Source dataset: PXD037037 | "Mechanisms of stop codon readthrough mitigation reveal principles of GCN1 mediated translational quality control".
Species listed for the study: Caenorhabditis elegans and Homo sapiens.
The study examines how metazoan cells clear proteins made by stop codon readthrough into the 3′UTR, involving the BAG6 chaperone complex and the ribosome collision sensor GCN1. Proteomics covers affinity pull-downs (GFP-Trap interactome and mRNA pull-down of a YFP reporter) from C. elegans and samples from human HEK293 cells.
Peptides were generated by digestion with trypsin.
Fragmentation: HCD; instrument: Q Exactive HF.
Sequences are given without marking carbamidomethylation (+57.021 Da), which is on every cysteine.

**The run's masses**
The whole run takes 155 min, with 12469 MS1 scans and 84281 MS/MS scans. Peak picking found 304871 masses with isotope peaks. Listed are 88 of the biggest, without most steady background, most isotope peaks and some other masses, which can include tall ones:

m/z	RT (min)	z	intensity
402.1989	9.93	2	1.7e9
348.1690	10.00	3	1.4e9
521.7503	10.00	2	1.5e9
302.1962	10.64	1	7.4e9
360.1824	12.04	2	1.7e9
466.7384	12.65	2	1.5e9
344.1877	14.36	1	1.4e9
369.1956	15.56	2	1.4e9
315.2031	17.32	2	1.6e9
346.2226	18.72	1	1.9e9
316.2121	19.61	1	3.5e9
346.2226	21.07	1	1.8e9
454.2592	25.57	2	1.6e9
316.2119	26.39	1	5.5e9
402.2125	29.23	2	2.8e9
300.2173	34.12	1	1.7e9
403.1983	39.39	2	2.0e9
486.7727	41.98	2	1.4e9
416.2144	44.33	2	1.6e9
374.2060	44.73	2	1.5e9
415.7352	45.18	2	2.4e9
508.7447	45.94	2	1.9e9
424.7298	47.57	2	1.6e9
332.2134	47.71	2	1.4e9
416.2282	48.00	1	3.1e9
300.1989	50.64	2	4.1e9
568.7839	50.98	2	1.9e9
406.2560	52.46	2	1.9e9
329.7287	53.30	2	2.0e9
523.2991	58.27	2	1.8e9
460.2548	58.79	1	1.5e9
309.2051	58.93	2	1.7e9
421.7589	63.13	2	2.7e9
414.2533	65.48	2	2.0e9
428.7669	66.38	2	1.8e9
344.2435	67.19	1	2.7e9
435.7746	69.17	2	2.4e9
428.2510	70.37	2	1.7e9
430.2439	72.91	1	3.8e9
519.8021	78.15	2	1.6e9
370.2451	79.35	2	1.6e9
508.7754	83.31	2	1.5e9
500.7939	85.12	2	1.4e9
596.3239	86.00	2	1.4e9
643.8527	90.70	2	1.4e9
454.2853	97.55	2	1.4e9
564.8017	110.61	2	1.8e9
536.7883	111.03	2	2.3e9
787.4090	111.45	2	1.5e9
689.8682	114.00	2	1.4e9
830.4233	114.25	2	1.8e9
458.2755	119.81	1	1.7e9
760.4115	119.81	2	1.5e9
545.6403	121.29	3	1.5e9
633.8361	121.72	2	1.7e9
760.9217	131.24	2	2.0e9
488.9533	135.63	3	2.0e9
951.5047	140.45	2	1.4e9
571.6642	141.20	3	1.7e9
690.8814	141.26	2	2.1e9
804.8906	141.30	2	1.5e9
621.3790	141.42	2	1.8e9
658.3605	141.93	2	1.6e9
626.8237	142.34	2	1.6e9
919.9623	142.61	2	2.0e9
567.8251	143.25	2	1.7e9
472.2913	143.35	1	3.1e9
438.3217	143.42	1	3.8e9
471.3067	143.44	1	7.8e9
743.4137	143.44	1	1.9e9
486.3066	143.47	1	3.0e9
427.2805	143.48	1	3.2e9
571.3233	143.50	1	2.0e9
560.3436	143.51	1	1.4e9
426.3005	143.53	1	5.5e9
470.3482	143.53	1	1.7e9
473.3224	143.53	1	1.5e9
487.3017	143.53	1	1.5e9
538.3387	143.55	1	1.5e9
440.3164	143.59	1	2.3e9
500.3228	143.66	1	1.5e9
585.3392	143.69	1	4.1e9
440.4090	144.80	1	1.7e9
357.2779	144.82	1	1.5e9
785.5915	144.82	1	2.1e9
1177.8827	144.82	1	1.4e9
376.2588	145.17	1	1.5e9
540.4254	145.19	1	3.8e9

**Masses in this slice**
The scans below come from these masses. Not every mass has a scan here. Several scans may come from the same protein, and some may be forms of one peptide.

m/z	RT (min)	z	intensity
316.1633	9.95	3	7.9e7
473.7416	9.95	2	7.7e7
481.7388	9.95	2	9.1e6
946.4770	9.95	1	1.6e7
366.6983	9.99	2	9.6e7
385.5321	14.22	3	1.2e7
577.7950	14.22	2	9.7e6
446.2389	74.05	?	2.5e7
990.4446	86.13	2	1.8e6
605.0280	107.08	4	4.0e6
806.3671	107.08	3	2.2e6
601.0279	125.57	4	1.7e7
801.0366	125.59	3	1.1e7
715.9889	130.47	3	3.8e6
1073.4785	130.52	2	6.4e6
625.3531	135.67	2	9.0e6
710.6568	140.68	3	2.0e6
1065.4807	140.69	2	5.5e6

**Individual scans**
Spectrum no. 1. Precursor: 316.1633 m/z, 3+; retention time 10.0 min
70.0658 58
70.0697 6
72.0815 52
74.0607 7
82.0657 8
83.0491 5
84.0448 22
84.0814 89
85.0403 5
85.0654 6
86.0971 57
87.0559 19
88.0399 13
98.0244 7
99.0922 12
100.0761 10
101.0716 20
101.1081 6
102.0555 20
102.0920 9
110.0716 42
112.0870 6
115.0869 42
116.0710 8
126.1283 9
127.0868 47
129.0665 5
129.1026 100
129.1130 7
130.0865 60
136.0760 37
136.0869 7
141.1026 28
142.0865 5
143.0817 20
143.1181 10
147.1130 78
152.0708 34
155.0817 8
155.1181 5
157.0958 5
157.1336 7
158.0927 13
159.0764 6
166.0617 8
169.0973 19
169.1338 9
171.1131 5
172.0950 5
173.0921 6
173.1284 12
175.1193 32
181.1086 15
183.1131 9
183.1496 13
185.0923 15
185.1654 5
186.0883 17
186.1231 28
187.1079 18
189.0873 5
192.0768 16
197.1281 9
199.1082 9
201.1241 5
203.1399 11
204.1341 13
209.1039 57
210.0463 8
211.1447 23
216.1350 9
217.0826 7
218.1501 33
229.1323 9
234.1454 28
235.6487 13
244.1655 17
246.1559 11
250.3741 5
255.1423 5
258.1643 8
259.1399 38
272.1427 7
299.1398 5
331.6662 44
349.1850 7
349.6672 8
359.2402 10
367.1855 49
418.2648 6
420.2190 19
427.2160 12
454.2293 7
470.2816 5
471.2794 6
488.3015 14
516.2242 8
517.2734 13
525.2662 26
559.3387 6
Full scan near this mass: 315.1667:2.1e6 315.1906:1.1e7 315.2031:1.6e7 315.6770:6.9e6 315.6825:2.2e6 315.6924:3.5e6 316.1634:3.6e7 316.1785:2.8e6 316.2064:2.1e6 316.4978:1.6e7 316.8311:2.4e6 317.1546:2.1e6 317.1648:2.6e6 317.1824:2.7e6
Peak identities: 72.0815 immonium V; 74.0607 y1++; 84.0814 immonium K-NH3; 87.0559 a1; 101.1081 immonium K; 110.0716 immonium H; 129.1026 y1-H2O; 130.0865 y1-NH3; 136.0760 immonium Y; 147.1130 y1; 186.1231 a2; 199.1082 y3++; 216.1350 y2-H2O; 234.1454 y2; 331.6662 y6++; 367.1855 y7++; 454.2293 y4; 525.2662 y5
Possible identities:
* NVAHAGYSK (0.99)

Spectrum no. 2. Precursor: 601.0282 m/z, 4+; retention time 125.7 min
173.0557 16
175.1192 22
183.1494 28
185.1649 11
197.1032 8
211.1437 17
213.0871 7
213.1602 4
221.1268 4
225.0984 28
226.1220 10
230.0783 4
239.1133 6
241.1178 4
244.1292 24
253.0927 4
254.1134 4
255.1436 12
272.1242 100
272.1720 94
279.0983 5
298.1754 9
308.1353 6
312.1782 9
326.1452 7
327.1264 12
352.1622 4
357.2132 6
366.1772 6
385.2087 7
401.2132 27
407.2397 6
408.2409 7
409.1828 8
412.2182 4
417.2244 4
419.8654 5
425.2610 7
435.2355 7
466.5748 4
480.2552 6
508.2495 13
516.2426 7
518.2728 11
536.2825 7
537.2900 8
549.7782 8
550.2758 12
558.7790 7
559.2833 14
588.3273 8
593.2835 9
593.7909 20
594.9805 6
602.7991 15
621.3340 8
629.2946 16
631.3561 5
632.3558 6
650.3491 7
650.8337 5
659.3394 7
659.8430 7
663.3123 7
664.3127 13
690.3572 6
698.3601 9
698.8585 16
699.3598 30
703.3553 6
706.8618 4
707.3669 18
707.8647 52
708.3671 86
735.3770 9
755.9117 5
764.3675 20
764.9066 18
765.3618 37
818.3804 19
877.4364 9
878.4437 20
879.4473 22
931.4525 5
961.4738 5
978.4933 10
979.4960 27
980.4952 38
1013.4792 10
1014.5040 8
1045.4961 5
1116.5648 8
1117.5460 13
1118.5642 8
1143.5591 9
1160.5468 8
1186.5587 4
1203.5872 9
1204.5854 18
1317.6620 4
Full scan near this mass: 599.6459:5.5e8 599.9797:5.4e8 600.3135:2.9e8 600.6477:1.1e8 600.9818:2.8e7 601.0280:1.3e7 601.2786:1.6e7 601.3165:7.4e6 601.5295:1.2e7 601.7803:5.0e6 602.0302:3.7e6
Peak identities: 175.1192 y1; 244.1292 a3; 254.1134 b3-H2O; 272.1242 b3; 312.1782 y2; 352.1622 int(VDH); 408.2409 y3-NH3; 409.1828 b4; 419.8654 y10+++; 425.2610 y3; 480.2552 a5; 508.2495 b5; 588.3273 y4; 621.3340 b6; 629.2946 y10++; 703.3553 y5; 735.3770 b7; 818.3804 y6; 931.4525 y7; 1013.4792 b9; 1045.4961 y8; 1160.5468 y9
Possible identities:
* GVDHVINYDMPDNIDDYIHR (0.99)
Probable second peptide in the scan: GDVLPLSHTITFDEPR, charge 3, m/z 599.65; its peaks: 173.0557 b2; 272.1720 y2; 385.2087 b4; 401.2132 y3; 516.2426 y4; 663.3123 y5; 877.4364 y7; 978.4933 y8

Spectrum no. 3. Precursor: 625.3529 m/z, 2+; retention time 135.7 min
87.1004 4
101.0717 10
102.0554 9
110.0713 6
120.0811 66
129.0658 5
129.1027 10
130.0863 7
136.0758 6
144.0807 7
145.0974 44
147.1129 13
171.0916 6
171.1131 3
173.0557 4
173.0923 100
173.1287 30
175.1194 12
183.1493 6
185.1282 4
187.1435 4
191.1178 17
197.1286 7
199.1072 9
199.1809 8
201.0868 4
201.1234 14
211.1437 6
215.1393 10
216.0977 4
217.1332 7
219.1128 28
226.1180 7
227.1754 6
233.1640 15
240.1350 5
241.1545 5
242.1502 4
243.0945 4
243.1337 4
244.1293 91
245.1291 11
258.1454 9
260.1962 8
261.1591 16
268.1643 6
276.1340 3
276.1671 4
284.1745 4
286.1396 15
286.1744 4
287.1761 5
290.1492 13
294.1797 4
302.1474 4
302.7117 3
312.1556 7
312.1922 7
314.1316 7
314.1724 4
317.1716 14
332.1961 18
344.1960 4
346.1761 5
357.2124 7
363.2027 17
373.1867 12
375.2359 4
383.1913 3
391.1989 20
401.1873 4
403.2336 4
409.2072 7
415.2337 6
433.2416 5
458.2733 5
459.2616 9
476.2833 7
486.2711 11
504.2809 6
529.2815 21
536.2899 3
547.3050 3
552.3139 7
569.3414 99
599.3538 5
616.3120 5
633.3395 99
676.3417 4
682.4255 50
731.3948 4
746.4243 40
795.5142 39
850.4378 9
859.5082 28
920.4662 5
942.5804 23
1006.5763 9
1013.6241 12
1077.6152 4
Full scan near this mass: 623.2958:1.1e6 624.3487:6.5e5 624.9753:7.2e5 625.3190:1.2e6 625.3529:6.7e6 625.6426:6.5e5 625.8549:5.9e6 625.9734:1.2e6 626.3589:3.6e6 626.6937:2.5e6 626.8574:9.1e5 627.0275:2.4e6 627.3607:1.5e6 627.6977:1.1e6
Peak identities: 120.0811 immonium F; 145.0974 a2; 173.0923 b2; 175.1194 y1; 183.1493 int(LP-CO); 191.1178 int(AF-CO); 199.1809 int(LL-CO); 211.1437 int(LP); 219.1128 int(AF); 226.1180 b3-H2O; 227.1754 int(LL); 233.1640 int(FL-CO); 244.1293 b3; 261.1591 int(FL); 276.1671 y2; 290.1492 int(AAF); 317.1716 y5++; 332.1961 int(AFL); 363.2027 a4; 373.1867 b4-H2O; 391.1989 b4; 403.2336 int(AAFL); 486.2711 b5-H2O; 504.2809 b5; 536.2899 y4; 569.3414 y5-CH4SO; 599.3538 b6-H2O; 616.3120 y5-NH3; 633.3395 y5; 682.4255 y6-CH4SO; 746.4243 y6; 795.5142 y7-CH4SO; 859.5082 y7; 942.5804 y8-CH4SO; 1006.5763 y8; 1077.6152 y9
Possible identities:
* TAAFLLPIM[Oxidation]TR (0.99)

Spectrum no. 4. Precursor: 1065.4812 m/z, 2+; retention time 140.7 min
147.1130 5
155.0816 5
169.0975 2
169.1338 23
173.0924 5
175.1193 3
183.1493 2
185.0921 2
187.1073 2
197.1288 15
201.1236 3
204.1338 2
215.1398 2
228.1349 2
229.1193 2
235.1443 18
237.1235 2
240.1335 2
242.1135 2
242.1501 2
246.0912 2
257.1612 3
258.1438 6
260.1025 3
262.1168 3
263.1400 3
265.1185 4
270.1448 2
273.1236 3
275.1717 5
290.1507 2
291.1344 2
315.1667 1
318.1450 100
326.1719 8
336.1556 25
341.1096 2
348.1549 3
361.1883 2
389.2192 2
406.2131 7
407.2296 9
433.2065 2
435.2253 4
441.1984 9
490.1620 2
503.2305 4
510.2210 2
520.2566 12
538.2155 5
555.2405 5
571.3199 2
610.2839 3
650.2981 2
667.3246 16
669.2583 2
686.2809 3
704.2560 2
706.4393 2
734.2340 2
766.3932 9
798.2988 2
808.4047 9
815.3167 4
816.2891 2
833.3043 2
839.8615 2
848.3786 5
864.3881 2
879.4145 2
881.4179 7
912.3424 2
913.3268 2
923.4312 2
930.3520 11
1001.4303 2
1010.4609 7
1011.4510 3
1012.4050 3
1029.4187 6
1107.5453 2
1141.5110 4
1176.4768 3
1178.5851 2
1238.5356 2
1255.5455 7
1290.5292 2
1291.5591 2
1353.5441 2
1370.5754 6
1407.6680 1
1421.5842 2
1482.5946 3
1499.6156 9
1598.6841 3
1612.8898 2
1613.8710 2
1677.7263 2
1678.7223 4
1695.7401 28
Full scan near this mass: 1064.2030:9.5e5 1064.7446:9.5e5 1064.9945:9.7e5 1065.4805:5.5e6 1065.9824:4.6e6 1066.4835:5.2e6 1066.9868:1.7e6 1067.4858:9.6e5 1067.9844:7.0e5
Peak identities: 147.1130 y1; 155.0816 b2-H2O; 169.1338 int(VP-CO); 173.0924 b2; 197.1288 int(VP); 201.1236 int(VE-CO); 229.1193 int(VE); 235.1443 int(YV-CO); 237.1235 int(TY-CO); 246.0912 int(NM); 257.1612 y2-H2O; 258.1438 y2-NH3; 262.1168 int(FN); 263.1400 int(YV); 265.1185 int(TY); 275.1717 y2; 318.1450 b3-H2O; 326.1719 int(PVE); 336.1556 b3; 361.1883 int(VFN); 406.2131 y3; 407.2296 a4; 435.2253 b4; 441.1984 int(PVED); 490.1620 int(EDNM); 503.2305 y4-NH3; 520.2566 y4; 555.2405 int(PVEDN); 650.2981 y5-NH3; 667.3246 y5; 686.2809 int(PVEDNM); 766.3932 y6; 839.8615 y14-NH3++; 848.3786 y14++; 864.3881 y7-NH3; 881.4179 y7; 1010.4609 y8; 1141.5110 y9; 1255.5455 y10; 1353.5441 y11-NH3; 1370.5754 y11; 1482.5946 y12-NH3; 1499.6156 y12; 1598.6841 y13; 1677.7263 y14-H2O; 1678.7223 y14-NH3; 1695.7401 y14
Possible identities:
* ATYVPVEDNMEDVFNMQK (0.99)

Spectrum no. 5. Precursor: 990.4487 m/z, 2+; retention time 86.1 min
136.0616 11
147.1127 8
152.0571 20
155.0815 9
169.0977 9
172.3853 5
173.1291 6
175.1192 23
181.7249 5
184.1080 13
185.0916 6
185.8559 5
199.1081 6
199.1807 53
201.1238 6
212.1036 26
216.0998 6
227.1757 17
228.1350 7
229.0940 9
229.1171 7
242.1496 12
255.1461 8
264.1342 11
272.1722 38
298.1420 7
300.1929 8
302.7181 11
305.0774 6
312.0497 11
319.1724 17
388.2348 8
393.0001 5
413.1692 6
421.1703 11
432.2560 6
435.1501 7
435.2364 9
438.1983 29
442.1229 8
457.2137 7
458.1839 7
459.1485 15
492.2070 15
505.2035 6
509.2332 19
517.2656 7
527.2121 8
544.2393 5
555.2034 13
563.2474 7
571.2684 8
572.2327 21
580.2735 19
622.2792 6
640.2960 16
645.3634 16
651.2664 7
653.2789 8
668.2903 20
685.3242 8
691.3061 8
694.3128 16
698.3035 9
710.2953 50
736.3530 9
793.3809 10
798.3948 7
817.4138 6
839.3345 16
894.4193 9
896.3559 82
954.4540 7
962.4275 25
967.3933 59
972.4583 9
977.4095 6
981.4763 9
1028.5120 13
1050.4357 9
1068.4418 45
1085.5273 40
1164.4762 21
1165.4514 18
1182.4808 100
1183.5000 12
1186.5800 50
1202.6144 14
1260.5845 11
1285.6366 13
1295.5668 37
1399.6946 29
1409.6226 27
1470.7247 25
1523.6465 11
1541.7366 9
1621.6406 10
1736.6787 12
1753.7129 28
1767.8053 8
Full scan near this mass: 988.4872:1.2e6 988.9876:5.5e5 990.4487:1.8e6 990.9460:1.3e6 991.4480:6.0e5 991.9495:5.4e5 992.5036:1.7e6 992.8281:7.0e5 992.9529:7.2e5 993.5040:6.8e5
Peak identities: -
Possible identities: not identified

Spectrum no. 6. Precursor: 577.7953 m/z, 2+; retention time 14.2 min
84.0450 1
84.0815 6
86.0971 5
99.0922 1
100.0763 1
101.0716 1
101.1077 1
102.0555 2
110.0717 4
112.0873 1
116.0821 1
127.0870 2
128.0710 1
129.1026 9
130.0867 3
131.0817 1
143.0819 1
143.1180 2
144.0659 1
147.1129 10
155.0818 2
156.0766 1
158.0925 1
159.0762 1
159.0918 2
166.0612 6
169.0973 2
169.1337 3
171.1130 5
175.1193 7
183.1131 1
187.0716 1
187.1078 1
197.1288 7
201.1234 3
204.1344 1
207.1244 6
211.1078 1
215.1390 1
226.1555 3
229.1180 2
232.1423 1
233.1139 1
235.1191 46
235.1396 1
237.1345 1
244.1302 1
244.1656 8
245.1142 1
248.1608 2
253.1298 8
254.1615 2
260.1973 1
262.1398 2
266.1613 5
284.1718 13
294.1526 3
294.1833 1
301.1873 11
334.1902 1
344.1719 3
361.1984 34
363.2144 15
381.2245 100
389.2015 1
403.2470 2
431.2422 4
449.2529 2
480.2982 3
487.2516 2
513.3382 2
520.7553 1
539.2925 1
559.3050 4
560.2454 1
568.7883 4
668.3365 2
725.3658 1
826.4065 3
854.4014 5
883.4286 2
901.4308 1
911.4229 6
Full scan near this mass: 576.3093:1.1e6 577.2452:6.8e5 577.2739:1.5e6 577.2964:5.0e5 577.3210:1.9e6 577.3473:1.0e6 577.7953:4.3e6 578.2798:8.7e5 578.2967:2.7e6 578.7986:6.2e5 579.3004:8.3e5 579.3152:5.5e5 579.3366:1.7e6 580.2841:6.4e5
Peak identities: 84.0450 immonium E-H2O; 84.0815 immonium K-NH3; 101.1077 immonium K; 102.0555 immonium E; 112.0873 immonium R-NH3; 129.1026 y1-H2O; 130.0867 y1-NH3; 147.1129 y1; 226.1555 y2-H2O; 237.1345 b2-NH3; 244.1302 y5++; 244.1656 y2; 254.1615 b2; 301.1873 y3; 487.2516 y5; 520.7553 y10-NH3++; 539.2925 b5; 568.7883 precursor-H2O++; 668.3365 b6; 725.3658 b7; 826.4065 a8; 854.4014 b8; 883.4286 a9; 901.4308 y9; 911.4229 b9
Possible identities:
* PREGVEGEGPK (0.90)

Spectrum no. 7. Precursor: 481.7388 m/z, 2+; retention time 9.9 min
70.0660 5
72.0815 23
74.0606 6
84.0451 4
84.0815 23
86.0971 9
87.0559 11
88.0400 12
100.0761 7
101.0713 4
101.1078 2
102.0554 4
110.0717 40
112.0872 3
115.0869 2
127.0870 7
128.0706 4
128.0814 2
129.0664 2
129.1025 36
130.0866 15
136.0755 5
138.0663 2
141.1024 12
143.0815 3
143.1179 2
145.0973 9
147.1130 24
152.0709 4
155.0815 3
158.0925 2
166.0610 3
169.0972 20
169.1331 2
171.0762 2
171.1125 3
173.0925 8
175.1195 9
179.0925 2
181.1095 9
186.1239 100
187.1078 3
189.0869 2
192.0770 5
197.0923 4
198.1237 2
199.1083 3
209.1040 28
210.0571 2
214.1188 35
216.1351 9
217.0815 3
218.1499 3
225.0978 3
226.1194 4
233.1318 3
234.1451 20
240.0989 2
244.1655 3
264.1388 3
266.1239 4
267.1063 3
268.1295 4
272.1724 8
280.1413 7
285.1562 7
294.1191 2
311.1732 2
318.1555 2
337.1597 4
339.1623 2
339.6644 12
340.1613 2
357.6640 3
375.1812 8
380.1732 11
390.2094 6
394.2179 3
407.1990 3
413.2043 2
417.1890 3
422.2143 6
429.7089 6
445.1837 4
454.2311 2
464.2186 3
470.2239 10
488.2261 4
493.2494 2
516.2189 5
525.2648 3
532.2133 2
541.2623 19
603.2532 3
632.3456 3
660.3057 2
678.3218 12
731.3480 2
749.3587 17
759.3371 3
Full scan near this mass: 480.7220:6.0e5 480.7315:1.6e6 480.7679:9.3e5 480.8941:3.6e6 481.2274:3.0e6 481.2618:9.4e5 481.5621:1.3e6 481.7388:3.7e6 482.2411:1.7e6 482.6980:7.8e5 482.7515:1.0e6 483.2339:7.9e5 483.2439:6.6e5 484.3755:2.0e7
Peak identities: -
Possible identities: no reliable match

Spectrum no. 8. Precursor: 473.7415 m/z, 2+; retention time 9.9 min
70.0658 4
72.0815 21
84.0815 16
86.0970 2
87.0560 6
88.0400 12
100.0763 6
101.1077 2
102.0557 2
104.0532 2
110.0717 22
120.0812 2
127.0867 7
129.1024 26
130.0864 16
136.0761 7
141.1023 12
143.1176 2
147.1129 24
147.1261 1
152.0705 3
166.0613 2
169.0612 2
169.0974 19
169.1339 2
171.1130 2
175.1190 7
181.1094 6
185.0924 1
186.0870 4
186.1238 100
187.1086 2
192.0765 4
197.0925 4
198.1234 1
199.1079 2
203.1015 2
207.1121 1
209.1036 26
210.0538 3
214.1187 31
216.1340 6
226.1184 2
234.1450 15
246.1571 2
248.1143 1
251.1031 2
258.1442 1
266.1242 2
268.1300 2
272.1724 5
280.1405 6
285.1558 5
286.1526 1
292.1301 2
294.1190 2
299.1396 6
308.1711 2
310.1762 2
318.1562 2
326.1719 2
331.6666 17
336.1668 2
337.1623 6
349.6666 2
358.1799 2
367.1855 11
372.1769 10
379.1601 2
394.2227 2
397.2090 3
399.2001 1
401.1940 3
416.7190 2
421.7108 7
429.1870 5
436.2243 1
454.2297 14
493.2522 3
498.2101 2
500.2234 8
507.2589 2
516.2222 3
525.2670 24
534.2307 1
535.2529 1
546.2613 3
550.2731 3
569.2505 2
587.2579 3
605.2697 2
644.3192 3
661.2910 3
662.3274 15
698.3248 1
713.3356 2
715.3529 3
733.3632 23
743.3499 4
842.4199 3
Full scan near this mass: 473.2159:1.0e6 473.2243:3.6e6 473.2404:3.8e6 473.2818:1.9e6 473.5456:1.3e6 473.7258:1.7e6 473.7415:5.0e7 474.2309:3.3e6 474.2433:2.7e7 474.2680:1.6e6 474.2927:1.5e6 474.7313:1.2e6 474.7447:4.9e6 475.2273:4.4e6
The same neutral mass as scan 1, in a different charge state and at about the same time. Shared peaks include scan 1's y1, y2, y4, y5, y6++ and y7++.
Peak identities: 72.0815 immonium V; 84.0815 immonium K-NH3; 87.0560 a1; 101.1077 immonium K; 110.0717 immonium H; 129.1024 y1-H2O; 130.0864 y1-NH3; 136.0761 immonium Y; 143.1176 int(VA-CO); 147.1129 y1; 171.1130 int(VA); 181.1094 int(AH-CO); 186.1238 a2; 197.0925 b2-NH3; 209.1036 int(AH); 214.1187 b2; 216.1340 y2-H2O; 234.1450 y2; 251.1031 int(YS); 266.1242 int(HAG); 268.1300 b3-NH3; 280.1405 int(AHA); 285.1558 b3; 292.1301 int(AGY); 308.1711 int(VAH); 331.6666 y6++; 337.1623 int(AHAG); 358.1799 y7-H2O++; 367.1855 y7++; 379.1601 int(AGYS); 397.2090 y3; 416.7190 y8++; 429.1870 int(HAGY); 454.2297 y4; 493.2522 b5; 507.2589 y5-H2O; 525.2670 y5; 550.2731 b6; 644.3192 y6-H2O; 662.3274 y6; 713.3356 b7; 715.3529 y7-H2O; 733.3632 y7
Possible identities:
* NVAHAGYSK (0.99)

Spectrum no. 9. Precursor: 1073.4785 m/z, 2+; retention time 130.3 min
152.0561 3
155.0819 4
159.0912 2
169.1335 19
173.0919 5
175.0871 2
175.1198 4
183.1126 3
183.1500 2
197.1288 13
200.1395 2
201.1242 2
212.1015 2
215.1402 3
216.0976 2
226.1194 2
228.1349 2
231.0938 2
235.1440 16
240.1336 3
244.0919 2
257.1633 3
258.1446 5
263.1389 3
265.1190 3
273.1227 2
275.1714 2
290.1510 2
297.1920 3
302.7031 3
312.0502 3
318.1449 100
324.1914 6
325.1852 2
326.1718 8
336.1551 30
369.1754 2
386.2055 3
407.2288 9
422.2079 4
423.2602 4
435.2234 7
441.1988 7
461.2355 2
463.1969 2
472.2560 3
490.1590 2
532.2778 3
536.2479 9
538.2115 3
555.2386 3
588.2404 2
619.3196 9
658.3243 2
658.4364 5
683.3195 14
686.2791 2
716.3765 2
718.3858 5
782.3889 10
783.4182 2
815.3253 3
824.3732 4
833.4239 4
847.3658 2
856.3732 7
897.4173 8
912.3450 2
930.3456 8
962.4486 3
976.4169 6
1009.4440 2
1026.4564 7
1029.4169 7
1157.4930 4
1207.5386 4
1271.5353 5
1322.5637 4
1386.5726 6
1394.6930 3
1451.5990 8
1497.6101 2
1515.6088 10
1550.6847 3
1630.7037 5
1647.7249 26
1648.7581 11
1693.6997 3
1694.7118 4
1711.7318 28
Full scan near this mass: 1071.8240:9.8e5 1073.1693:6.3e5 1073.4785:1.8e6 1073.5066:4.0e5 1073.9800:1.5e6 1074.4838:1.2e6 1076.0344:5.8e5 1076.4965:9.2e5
Relative to scan 4, the neutral mass is about 15.99 Da heavier. Recurring here: scan 4's b2, b3, b4 and y2. Moved by the same mass: scan 4's y3 to 422.2079, y4 to 536.2479, y5 to 683.3195, y6 to 782.3889, y7 to 897.4173.
Peak identities: 155.0819 b2-H2O; 169.1335 int(VP-CO); 173.0919 b2; 197.1288 int(VP); 235.1440 int(YV-CO); 257.1633 y2-H2O; 258.1446 y2-NH3; 263.1389 int(YV); 265.1190 int(TY); 275.1714 y2; 318.1449 b3-H2O; 326.1718 int(PVE); 336.1551 b3; 407.2288 a4; 422.2079 y3; 435.2234 b4; 441.1988 int(PVED); 490.1590 int(EDNM); 532.2778 b5; 536.2479 y4; 555.2386 int(PVEDN); 619.3196 y5-CH4SO; 683.3195 y5; 686.2791 int(PVEDNM); 718.3858 y6-CH4SO; 782.3889 y6; 824.3732 y14-CH4SO++; 847.3658 y14-H2O++; 856.3732 y14++; 897.4173 y7; 1026.4564 y8; 1157.4930 y9; 1207.5386 y10-CH4SO; 1271.5353 y10; 1322.5637 y11-CH4SO; 1386.5726 y11; 1497.6101 y12-H2O; 1515.6088 y12; 1550.6847 y13-CH4SO; 1647.7249 y14-CH4SO; 1693.6997 y14-H2O; 1694.7118 y14-NH3; 1711.7318 y14
Possible identities:
* ATYVPVEDNMEDVFNM[Oxidation]QK (0.99)

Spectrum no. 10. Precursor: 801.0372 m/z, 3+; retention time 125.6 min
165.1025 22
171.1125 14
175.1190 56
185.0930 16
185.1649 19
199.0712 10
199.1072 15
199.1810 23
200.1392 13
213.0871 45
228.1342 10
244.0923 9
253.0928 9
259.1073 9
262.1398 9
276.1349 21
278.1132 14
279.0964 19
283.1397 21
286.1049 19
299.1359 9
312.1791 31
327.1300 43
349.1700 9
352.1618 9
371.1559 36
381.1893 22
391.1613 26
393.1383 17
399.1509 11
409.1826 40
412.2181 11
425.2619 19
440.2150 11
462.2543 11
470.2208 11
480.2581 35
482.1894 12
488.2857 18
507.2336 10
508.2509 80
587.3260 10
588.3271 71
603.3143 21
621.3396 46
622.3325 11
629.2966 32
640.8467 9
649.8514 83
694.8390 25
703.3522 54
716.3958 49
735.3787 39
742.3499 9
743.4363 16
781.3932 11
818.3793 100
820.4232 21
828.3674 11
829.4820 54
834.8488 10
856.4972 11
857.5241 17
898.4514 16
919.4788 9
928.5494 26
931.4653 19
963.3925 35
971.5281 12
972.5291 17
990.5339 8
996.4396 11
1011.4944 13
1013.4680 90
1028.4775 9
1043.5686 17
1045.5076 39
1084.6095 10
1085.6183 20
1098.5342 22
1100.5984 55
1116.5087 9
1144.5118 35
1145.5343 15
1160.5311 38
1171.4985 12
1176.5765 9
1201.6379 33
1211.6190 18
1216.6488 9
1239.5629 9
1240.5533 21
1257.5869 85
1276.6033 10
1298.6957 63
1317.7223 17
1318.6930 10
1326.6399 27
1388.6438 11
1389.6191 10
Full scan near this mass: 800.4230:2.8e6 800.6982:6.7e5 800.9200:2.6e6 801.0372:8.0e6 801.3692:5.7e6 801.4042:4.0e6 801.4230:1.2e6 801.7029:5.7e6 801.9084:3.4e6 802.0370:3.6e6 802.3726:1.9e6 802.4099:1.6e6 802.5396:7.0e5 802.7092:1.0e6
The same neutral mass as scan 2, at another charge and at about the same time. Recurring here: scan 2's y3, y4, y5, y6, y7, y8, y9 and y10++.
Peak identities: 175.1190 y1; 185.0930 int(PD-CO); 200.1392 int(IN-CO); 213.0871 int(PD); 228.1342 int(IN); 253.0928 int(DH); 278.1132 int(NY); 279.0964 int(YD); 312.1791 y2; 327.1300 int(PDN); 352.1618 int(VDH); 381.1893 a4; 393.1383 int(NYD); 409.1826 b4; 425.2619 y3; 440.2150 int(PDNI); 480.2581 a5; 507.2336 b9++; 508.2509 b5; 588.3271 y4; 621.3396 b6; 629.2966 y10++; 703.3522 y5; 735.3787 b7; 818.3793 y6; 931.4653 y7; 996.4396 b9-NH3; 1013.4680 b9; 1028.4775 y8-NH3; 1045.5076 y8; 1116.5087 a10; 1144.5118 b10; 1160.5311 y9; 1240.5533 y10-NH3; 1257.5869 y10
Possible identities:
* GVDHVINYDMPDNIDDYIHR (0.99)
Probable second peptide in the scan: FQDLSSAYEVLSDK, charge 2, m/z 801.39; its peaks: 262.1398 y2; 276.1349 b2; 349.1700 y3; 391.1613 b3; 462.2543 y4; 1011.4944 y9; 1098.5342 y10; 1211.6190 y11; 1326.6399 y12

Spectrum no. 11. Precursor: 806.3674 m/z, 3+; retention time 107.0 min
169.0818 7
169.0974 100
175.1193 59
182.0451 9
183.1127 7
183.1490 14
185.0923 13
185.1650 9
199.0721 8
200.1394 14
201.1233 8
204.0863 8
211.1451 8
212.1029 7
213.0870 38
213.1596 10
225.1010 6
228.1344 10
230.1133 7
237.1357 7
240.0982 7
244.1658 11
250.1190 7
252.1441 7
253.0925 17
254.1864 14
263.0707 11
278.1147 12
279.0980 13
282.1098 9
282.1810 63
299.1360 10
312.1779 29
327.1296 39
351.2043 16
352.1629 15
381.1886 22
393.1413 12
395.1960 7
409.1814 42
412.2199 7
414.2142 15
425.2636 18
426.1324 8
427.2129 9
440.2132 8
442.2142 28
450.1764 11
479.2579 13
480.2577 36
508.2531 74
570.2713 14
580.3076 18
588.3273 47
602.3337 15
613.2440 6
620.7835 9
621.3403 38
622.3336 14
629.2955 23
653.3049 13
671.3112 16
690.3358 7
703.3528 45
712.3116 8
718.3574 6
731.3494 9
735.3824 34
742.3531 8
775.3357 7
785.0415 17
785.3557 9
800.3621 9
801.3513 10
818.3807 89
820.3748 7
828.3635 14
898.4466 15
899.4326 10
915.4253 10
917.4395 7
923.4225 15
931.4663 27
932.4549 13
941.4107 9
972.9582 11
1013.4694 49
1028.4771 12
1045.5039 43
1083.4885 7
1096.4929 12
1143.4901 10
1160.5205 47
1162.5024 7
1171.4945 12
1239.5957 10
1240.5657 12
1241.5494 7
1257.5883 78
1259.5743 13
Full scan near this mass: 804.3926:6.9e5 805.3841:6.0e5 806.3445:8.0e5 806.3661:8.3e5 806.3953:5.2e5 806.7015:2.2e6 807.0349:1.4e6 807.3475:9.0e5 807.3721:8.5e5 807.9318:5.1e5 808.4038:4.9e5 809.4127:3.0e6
Against scan 10, this peptide measures about 15.99 Da heavier. Shared peaks include that scan's y3, y4, y5, y6, y7, y8, y10 and y10++. Shifted by that mass: that scan's b10 to 1160.5205.
Peak identities: 175.1193 y1; 185.0923 int(PD-CO); 185.1650 int(VI-CO); 200.1394 int(IN-CO); 213.0870 int(PD); 213.1596 int(VI); 225.1010 int(DH-CO); 228.1344 int(IN); 237.1357 int(HV); 250.1190 int(NY-CO); 253.0925 int(DH); 263.0707 int(DM[Oxidation]); 278.1147 int(NY); 279.0980 int(YD); 312.1779 y2; 327.1296 int(PDN); 352.1629 int(VDH); 381.1886 a4; 393.1413 int(NYD); 409.1814 b4; 414.2142 int(YIH); 425.2636 y3; 426.1324 int(YDM[Oxidation]); 440.2132 int(PDNI); 480.2577 a5; 508.2531 b5; 588.3273 y4; 620.7835 y10-NH3++; 621.3403 b6; 629.2955 y10++; 703.3528 y5; 718.3574 b7-NH3; 735.3824 b7; 800.3621 b14++; 801.3513 y6-NH3; 818.3807 y6; 898.4466 b8; 931.4663 y7; 1013.4694 b9; 1028.4771 y8-NH3; 1045.5039 y8; 1143.4901 b10-NH3; 1160.5205 b10; 1240.5657 y10-NH3; 1257.5883 y10
Possible identities:
* GVDHVINYDM[Oxidation]PDNIDDYIHR (0.99)

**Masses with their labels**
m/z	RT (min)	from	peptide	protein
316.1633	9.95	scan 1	NVAHAGYSK	glh-1
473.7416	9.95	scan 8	NVAHAGYSK	glh-1
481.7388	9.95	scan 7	unlabelled	-
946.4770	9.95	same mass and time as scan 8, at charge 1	NVAHAGYSK	glh-1
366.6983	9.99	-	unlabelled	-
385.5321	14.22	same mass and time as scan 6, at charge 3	PREGVEGEGPK	glh-1
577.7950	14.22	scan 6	PREGVEGEGPK	glh-1
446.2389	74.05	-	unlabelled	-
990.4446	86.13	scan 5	unlabelled	-
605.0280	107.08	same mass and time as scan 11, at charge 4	GVDHVINYDM[Oxidation]PDNIDDYIHR	glh-1 (or a close relative)
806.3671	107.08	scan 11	GVDHVINYDM[Oxidation]PDNIDDYIHR	glh-1 (or a close relative)
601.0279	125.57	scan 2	GVDHVINYDMPDNIDDYIHR	glh-1 (or a close relative)
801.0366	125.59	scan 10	GVDHVINYDMPDNIDDYIHR	glh-1 (or a close relative)
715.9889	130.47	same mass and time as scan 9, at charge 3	ATYVPVEDNMEDVFNM[Oxidation]QK	glh-1
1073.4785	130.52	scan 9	ATYVPVEDNMEDVFNM[Oxidation]QK	glh-1
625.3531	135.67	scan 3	TAAFLLPIM[Oxidation]TR	glh-1
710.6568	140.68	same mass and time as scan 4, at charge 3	ATYVPVEDNMEDVFNMQK	glh-1
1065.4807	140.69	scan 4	ATYVPVEDNMEDVFNMQK	glh-1

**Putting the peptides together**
- Scans 1, 2, 3, 4, 6, 8, 9, 10 and 11: 5 peptides of ATP-dependent RNA helicase glh-1 (glh-1, P34689). These scans cover residues 283-311, 355-363, 392-402 and 674-693 of its 763 residues. 1 of the peptides could also come from a close relative.